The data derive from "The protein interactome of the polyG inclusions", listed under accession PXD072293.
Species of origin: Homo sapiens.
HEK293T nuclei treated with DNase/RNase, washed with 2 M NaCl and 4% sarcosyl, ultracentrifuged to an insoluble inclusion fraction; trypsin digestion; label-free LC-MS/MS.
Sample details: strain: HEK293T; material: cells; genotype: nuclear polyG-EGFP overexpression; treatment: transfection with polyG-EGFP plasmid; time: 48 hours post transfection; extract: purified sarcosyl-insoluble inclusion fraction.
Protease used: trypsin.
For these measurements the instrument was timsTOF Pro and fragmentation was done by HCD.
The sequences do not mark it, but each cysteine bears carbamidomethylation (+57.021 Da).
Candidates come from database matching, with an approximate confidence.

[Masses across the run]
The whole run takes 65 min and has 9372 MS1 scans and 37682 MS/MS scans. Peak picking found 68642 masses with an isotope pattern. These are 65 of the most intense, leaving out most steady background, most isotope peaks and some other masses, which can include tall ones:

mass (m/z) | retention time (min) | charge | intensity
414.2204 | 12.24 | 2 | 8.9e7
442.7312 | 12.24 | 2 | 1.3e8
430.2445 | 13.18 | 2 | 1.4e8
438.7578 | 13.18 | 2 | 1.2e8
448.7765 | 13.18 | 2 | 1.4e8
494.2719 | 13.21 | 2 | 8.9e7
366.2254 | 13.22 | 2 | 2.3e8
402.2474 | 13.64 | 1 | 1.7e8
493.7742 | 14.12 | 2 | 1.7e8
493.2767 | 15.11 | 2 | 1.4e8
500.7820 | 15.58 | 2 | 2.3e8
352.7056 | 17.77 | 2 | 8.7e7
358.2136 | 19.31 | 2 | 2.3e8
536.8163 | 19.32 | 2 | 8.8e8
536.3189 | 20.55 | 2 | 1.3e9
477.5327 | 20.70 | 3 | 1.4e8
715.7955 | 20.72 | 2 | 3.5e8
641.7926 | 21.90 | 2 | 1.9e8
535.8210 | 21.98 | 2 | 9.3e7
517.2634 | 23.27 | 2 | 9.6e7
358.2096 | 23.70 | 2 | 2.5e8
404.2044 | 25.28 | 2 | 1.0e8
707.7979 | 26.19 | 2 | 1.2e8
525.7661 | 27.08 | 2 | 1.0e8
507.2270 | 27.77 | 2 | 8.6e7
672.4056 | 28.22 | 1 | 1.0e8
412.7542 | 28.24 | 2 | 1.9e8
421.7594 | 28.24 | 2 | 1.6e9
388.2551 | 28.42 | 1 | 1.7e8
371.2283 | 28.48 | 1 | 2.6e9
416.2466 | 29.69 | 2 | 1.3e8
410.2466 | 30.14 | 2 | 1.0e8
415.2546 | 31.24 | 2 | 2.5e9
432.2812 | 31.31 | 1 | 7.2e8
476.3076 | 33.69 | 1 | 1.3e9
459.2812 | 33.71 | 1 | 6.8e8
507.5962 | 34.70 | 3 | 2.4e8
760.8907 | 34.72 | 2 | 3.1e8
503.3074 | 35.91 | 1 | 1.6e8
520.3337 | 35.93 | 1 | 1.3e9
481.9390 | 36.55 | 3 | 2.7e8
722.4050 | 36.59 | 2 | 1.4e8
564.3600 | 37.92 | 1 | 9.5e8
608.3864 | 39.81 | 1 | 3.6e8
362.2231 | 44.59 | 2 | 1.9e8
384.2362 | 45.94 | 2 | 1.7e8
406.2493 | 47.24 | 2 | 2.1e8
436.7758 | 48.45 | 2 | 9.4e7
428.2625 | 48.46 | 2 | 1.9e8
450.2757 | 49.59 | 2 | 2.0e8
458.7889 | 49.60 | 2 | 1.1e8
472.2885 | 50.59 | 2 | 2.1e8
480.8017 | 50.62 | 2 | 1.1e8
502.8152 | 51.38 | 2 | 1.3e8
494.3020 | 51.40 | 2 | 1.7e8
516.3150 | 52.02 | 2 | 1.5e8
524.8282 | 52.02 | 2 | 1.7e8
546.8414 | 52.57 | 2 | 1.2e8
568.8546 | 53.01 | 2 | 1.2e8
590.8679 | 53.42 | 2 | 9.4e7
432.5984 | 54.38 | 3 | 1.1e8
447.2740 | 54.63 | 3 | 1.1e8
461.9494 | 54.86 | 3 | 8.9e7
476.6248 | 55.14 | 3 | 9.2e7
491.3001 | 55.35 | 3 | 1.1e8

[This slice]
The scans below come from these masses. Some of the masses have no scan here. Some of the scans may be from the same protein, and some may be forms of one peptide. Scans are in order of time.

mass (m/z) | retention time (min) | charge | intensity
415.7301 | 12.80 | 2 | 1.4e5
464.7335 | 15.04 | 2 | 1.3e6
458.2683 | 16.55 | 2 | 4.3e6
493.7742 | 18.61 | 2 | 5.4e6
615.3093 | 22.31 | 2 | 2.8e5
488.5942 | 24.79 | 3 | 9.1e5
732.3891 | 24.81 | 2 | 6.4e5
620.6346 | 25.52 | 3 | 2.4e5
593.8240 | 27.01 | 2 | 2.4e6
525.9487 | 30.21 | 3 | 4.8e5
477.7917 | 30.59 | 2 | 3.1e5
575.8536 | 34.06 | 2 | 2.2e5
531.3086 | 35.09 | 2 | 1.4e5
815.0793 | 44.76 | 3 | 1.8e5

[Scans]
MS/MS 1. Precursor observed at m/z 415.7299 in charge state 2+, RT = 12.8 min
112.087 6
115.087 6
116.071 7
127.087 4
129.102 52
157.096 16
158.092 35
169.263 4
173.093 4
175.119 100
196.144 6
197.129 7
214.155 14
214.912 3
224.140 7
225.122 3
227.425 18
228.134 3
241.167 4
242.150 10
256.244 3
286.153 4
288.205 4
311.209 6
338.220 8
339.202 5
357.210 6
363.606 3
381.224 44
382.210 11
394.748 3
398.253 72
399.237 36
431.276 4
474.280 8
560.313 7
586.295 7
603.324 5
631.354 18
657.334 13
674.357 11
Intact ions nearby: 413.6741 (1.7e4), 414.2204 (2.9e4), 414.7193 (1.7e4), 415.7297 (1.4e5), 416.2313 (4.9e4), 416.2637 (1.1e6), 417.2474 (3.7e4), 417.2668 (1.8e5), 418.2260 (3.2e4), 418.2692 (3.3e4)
Candidate peptides:
#1 GVAEQK(+43.01)R [85%]
#2 none of these [15%]
Assigned peaks:
  112.09 immonium R-NH3
  129.10 a2
  157.10 b2
  158.09 y1-NH3
  175.12 y1
  228.13 b3
  474.28 y3
  586.30 y4-NH3
  603.32 y4
  657.33 y5-NH3
  674.36 y5

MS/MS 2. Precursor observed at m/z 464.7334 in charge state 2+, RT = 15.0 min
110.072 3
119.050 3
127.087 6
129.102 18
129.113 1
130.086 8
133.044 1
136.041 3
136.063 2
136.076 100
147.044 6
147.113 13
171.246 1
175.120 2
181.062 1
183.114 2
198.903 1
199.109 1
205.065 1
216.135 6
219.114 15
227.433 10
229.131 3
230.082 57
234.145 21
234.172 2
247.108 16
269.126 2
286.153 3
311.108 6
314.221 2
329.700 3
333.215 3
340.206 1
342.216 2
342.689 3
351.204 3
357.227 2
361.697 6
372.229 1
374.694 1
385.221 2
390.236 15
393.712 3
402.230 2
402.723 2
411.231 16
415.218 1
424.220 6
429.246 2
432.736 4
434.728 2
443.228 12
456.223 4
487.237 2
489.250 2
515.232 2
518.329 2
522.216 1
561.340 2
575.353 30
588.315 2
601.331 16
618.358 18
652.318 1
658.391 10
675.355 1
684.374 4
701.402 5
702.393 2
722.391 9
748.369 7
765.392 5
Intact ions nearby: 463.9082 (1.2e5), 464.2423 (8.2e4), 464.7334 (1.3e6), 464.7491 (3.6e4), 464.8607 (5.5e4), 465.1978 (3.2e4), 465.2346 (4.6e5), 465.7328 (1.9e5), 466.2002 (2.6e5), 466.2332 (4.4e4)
Candidate peptides:
#1 YM(+15.99)GK(+43.01)GVSK [90%]
Assigned peaks:
  129.10 y1-H2O
  130.09 y1-NH3
  136.08 immonium Y
  147.11 y1
  205.07 int. M(+15.99)G
  216.14 y2-H2O
  229.13 int. GK(+43.01)
  234.15 y2
  247.11 b2-CH4SO
  286.15 int. GK(+43.01)G
  311.11 b2
  333.22 y3
  372.23 y4-H2O
  385.22 int. GK(+43.01)GV
  390.24 y4
  432.74 p-CH4SO²⁺
  456.22 p-NH3²⁺
  561.34 y5
  601.33 y6-NH3
  618.36 y6
  748.37 y7-NH3
  765.39 y7

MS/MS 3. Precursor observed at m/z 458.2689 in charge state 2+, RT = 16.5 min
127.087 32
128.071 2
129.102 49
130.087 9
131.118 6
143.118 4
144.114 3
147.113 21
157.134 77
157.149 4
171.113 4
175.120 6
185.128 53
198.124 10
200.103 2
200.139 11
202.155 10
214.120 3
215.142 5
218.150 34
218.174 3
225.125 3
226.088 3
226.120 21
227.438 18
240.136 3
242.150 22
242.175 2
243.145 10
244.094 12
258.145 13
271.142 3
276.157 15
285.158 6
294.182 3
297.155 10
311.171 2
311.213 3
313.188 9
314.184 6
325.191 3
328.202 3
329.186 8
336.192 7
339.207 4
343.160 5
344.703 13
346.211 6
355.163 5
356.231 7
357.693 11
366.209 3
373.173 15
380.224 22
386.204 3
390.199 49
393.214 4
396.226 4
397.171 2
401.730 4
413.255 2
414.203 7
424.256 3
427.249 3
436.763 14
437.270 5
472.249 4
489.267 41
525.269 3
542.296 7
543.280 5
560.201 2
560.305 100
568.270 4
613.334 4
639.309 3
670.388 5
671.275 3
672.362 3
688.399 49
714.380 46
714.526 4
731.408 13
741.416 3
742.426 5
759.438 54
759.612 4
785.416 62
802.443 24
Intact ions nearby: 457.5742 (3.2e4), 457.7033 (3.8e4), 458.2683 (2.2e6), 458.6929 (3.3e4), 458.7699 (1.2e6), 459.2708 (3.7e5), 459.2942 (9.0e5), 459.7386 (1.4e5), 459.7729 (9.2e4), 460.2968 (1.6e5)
Candidate peptides:
#1 IAK(+43.01)AVNEK [80%]
#2 (+43.01)-IAKAVNEK [5%]
Assigned peaks (first sequence):
  129.10 y1-H2O
  130.09 y1-NH3
  143.12 int. AV-CO
  147.11 y1
  157.13 a2
  171.11 int. AV
  185.13 b2
  214.12 int. VN
  243.15 int. AK(+43.01)
  244.09 int. NE
  258.15 y2-H2O
  276.16 y2
  285.16 int. AVN
  314.18 int. AK(+43.01)A
  339.21 b3-NH3
  343.16 int. VNE
  356.23 b3
  357.69 y6-NH3²⁺
  366.21 y6²⁺
  373.17 y3-NH3
  390.20 y3
  393.21 y7-NH3²⁺
  401.73 y7²⁺
  489.27 y4
  542.30 y5-H2O
  543.28 y5-NH3
  560.31 y5
  714.38 y6-NH3
  731.41 y6
  785.42 y7-NH3
  802.44 y7

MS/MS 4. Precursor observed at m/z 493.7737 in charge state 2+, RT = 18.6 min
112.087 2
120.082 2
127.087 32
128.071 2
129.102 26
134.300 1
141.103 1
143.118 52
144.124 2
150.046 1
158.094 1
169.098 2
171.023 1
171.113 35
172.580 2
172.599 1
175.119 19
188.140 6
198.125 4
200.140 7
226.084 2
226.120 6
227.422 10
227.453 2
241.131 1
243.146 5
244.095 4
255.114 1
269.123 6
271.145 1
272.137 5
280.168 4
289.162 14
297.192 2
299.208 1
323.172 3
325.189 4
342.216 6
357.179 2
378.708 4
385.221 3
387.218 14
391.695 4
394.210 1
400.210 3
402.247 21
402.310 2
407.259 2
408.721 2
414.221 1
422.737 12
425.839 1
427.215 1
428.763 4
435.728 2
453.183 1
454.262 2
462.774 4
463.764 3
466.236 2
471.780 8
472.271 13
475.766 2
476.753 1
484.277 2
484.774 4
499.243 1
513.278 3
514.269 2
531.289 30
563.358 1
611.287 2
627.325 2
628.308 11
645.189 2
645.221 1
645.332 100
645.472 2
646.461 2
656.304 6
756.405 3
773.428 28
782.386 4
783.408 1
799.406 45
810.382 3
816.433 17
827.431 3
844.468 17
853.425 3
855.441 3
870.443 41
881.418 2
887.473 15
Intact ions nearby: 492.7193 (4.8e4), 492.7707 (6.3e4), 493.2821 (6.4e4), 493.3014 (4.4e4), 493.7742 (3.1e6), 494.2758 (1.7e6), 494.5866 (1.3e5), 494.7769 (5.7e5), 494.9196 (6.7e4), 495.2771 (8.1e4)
Candidate peptides:
#1 VAK(+43.01)NELNR [80%]
#2 (+43.01)-VAKNELNR [10%]
Assigned peaks (first sequence):
  112.09 immonium R-NH3
  143.12 a2
  158.09 y1-NH3
  171.11 b2
  175.12 y1
  226.08 int. NE-H2O
  243.15 int. AK(+43.01)
  244.10 int. NE
  272.14 y2-NH3
  289.16 y2
  323.17 y5²⁺
  325.19 b3-NH3
  342.22 b3
  357.18 int. NEL
  385.22 y3-NH3
  400.21 y6-NH3²⁺
  402.25 y3
  408.72 y6²⁺
  435.73 y7-NH3²⁺
  484.77 p-H2O²⁺
  513.28 y4-H2O
  514.27 y4-NH3
  531.29 y4
  627.33 y5-H2O
  628.31 y5-NH3
  645.33 y5
  799.41 y6-NH3
  816.43 y6
  870.44 y7-NH3
  887.47 y7

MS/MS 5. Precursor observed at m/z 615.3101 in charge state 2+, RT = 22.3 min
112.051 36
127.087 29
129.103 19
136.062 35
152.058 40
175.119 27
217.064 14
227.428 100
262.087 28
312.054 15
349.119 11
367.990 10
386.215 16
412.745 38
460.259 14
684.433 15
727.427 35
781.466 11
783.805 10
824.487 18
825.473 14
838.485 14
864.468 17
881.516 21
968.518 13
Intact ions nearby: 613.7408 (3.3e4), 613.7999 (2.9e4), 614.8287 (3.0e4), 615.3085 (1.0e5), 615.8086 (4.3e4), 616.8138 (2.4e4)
Candidate peptides:
#1 M(+15.99)NSGPPGLGGK(+43.01)R [85%]
#2 none of these [15%]
Assigned peaks:
  175.12 y1
  262.09 b2
  349.12 b3
  386.22 y3-NH3
  412.75 y8²⁺
  460.26 y4
  727.43 y7
  824.49 y8
  864.47 y9-NH3
  968.52 y10

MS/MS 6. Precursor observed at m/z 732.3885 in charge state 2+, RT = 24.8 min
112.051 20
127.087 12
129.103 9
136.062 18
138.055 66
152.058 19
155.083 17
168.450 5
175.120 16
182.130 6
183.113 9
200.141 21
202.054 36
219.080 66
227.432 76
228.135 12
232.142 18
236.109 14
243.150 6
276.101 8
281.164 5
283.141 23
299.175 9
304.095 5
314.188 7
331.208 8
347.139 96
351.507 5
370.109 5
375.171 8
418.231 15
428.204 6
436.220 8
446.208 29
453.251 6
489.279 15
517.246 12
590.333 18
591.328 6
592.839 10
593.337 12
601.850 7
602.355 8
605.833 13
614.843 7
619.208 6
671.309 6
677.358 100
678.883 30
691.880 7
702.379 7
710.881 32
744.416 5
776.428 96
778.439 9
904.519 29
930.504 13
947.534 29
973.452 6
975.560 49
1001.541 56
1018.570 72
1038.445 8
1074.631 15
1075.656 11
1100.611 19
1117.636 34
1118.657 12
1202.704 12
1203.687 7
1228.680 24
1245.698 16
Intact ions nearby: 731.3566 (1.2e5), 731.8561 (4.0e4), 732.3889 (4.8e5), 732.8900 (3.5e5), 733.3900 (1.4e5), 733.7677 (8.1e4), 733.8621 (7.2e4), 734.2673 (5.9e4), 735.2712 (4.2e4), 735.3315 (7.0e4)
Candidate peptides:
#1 AM(+15.99)QVAK(+43.01)VSTASVGR [90%]
Assigned peaks:
  155.08 b2-CH4SO
  175.12 y1
  200.14 int. QV-CO
  219.08 b2
  228.14 int. QV
  232.14 y2
  276.10 int. M(+15.99)Q
  283.14 b3-CH4SO
  299.18 int. QVA
  314.19 y3-NH3
  331.21 y3
  347.14 b3
  375.17 int. M(+15.99)QV
  428.20 b4-H2O
  446.21 b4
  453.25 b5-CH4SO
  489.28 y5
  517.25 b5
  590.33 y6
  614.84 y12-NH3²⁺
  677.36 y7
  776.43 y8
  930.50 y9-NH3
  947.53 y9
  1001.54 y10-NH3
  1018.57 y10
  1100.61 y11-NH3
  1117.64 y11
  1228.68 y12-NH3
  1245.70 y12

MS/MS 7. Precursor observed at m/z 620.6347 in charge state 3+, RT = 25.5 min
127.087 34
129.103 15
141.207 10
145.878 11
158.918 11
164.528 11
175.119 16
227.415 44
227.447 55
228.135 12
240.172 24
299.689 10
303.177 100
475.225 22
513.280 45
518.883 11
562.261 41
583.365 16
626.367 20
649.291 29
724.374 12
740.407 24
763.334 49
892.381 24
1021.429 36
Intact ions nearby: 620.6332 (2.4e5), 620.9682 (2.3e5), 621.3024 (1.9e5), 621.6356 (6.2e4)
Candidate peptides:
#1 K(+43.01)INNLNVEENSSGDQR [70%]
#2 (+43.01)-KINNLNVEENSSGDQR [15%]
#3 none of these [15%]
Assigned peaks (first sequence):
  175.12 y1
  228.14 int. IN
  303.18 y2
  475.23 y4
  513.28 b4
  562.26 y5
  626.37 b5
  649.29 y6
  740.41 b6
  763.33 y7
  892.38 y8
  1021.43 y9

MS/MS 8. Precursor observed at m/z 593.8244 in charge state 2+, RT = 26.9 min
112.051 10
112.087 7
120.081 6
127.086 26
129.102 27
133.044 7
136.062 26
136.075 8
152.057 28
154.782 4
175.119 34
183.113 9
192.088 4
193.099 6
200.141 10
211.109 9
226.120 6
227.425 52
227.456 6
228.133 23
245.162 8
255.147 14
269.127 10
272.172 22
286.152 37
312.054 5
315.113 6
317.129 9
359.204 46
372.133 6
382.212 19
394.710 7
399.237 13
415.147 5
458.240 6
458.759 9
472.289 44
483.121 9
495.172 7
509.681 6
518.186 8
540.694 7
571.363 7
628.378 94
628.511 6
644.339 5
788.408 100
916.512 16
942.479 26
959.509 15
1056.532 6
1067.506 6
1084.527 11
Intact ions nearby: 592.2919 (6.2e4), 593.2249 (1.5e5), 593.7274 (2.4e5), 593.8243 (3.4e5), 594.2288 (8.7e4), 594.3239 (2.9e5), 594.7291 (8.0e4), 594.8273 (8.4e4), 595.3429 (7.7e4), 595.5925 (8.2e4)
Candidate peptides:
#1 LNK(+43.01)CGVISPR [90%]
Assigned peaks:
  112.09 immonium R-NH3
  133.04 immonium C(cam)
  175.12 y1
  200.14 a2
  211.11 b2-NH3
  228.13 b2
  255.15 y2-NH3
  272.17 y2
  286.15 int. NK(+43.01)
  317.13 int. CGV
  359.20 y3
  382.21 b3-NH3
  394.71 y7²⁺
  399.24 b3
  458.24 b8²⁺
  472.29 y4
  628.38 y6
  788.41 y7
  942.48 y8-NH3
  959.51 y8
  1056.53 y9-NH3

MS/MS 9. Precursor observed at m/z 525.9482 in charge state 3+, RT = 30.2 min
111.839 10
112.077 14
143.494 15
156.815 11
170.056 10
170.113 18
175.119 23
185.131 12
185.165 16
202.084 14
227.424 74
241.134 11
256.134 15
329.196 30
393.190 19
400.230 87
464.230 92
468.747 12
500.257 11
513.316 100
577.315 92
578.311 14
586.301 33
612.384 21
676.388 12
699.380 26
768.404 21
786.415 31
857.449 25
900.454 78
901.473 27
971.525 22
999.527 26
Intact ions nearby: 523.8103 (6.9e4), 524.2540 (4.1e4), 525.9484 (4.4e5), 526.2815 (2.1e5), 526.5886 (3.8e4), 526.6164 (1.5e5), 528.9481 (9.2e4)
Candidate peptides:
#1 K(+43.01)REELSNVLAAM(+15.99)R [90%]
Assigned peaks:
  175.12 y1
  185.13 int. LA
  202.08 int. SN
  329.20 y3-CH4SO
  393.19 y3
  400.23 y4-CH4SO
  464.23 y4
  500.26 b8²⁺
  513.32 y5-CH4SO
  577.32 y5
  586.30 b4
  612.38 y6-CH4SO
  676.39 y6
  699.38 b5
  768.40 b6-H2O
  786.42 b6
  900.45 b7
  971.53 a8
  999.53 b8

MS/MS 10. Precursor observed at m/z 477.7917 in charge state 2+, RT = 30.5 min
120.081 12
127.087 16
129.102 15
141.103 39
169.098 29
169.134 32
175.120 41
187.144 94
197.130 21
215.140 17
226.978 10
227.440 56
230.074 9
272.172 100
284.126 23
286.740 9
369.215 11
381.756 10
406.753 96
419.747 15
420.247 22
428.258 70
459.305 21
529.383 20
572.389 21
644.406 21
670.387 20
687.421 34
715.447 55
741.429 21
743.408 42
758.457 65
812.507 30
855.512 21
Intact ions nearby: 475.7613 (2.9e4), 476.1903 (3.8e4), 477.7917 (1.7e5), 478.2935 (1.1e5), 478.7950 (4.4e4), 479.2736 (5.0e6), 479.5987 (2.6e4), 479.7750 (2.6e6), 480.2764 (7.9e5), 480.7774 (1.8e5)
Candidate peptides:
#1 VPADLLK(+43.01)R [85%]
#2 none of these [15%]
Assigned peaks:
  169.13 a2
  175.12 y1
  197.13 b2
  284.13 int. PAD
  419.75 y7-NH3²⁺
  428.26 y7²⁺
  459.31 y3
  572.39 y4
  670.39 y5-NH3
  687.42 y5
  741.43 y6-NH3
  758.46 y6
  855.51 y7

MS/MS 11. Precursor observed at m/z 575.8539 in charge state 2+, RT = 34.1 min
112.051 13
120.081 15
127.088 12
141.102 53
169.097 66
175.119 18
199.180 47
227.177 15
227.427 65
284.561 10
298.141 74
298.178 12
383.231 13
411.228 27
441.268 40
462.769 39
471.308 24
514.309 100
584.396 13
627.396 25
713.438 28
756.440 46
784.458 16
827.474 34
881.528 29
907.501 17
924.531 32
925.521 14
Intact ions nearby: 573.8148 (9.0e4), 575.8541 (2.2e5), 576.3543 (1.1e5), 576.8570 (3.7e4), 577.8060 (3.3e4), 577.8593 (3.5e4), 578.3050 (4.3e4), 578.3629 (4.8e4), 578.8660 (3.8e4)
Candidate peptides:
#1 LLPAELPAK(+43.01)R [90%]
Assigned peaks:
  141.10 int. PA-CO
  169.10 int. PA
  175.12 y1
  199.18 a2
  227.18 b2
  298.14 int. PAE
  411.23 int. LPAE
  462.77 y8²⁺
  514.31 y4
  627.40 y5
  756.44 y6
  827.47 y7
  907.50 y8-NH3
  924.53 y8

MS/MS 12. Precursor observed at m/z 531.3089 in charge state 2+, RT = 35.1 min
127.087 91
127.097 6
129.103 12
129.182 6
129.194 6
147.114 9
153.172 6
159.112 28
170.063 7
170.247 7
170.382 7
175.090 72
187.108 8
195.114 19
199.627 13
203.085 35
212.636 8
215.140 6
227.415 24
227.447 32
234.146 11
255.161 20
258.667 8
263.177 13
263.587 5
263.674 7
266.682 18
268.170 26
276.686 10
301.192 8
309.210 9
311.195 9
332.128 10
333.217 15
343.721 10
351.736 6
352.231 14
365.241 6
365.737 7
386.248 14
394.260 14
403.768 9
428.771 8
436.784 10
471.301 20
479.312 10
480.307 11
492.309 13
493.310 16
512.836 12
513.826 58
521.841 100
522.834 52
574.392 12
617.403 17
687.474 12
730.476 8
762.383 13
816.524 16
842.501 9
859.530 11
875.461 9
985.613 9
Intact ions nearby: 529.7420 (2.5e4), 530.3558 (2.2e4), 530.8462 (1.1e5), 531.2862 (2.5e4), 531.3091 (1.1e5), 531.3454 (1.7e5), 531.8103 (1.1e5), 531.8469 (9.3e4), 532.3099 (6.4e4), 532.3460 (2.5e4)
Candidate peptides:
#1 AMELLK(+43.01)VSK [75%]
#2 none of these [25%]
Assigned peaks:
  129.10 y1-H2O
  147.11 y1
  175.09 a2
  203.09 b2
  234.15 y2
  309.21 y5²⁺
  332.13 b3
  333.22 y3
  617.40 y5
  730.48 y6
  842.50 y7-NH3
  859.53 y7

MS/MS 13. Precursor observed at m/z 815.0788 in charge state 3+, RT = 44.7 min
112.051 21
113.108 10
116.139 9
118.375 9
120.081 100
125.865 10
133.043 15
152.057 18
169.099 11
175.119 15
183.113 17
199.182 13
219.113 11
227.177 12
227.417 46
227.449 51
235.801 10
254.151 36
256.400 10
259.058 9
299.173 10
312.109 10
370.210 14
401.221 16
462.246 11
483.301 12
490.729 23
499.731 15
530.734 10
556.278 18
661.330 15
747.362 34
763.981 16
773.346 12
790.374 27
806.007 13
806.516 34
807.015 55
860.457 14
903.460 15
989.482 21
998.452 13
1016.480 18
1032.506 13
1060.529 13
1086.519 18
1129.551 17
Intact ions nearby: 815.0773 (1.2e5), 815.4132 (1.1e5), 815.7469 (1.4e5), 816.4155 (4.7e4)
Candidate peptides:
#1 IIANALSSEPACLAEIEEDK(+43.01)AR [35%]
#2 none of these [65%]
Assigned peaks:
  133.04 immonium C(cam)
  175.12 y1
  199.18 a2
  227.18 b2
  483.30 b5
  661.33 y5
  773.35 y6-NH3
  790.37 y6
  903.46 y7
  1016.48 y18²⁺
  1032.51 y8
  1086.52 y9-NH3

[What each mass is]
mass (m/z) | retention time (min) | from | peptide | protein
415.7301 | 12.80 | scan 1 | GVAEQK(+43.01)R | PRKDC
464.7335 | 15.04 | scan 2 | YM(+15.99)GK(+43.01)GVSK | ENO1
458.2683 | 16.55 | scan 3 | IAK(+43.01)AVNEK (site uncertain) | ENO1
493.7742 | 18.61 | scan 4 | VAK(+43.01)NELNR (site uncertain) | RRS1
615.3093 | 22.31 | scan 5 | M(+15.99)NSGPPGLGGK(+43.01)R | RRS1
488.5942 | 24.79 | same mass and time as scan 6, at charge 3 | AM(+15.99)QVAK(+43.01)VSTASVGR | RRS1
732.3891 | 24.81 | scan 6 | AM(+15.99)QVAK(+43.01)VSTASVGR | RRS1
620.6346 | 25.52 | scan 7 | K(+43.01)INNLNVEENSSGDQR (site uncertain) | MAGED1
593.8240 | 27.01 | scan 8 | LNK(+43.01)CGVISPR | RPS15A
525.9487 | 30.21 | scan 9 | K(+43.01)REELSNVLAAM(+15.99)R | RPL36
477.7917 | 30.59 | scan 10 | VPADLLK(+43.01)R | PRKDC
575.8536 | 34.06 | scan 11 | LLPAELPAK(+43.01)R | PRKDC
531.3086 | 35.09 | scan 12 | AMELLK(+43.01)VSK (uncertain) | RPL36, if the peptide is right
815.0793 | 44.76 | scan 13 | IIANALSSEPACLAEIEEDK(+43.01)AR (only a guess) | PRKDC, if the peptide is right

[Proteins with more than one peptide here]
- Scans 1, 10 and 11: 3 peptides of DNA-dependent protein kinase catalytic subunit (PRKDC, P78527). These scans cover residues 2747-2753, 2900-2909 and 3878-3885 of its 4128 residues. Scan 13 may belong here too.
- Scans 2 and 3: 2 peptides of Alpha-enolase (ENO1, P06733). These scans cover residues 57-64 and 328-335 of its 434 residues.
- Scans 4, 5 and 6: 3 peptides of Ribosome biogenesis regulatory protein homolog (RRS1, Q15050). These scans cover residues 182-189, 221-234 and 342-353 of its 365 residues.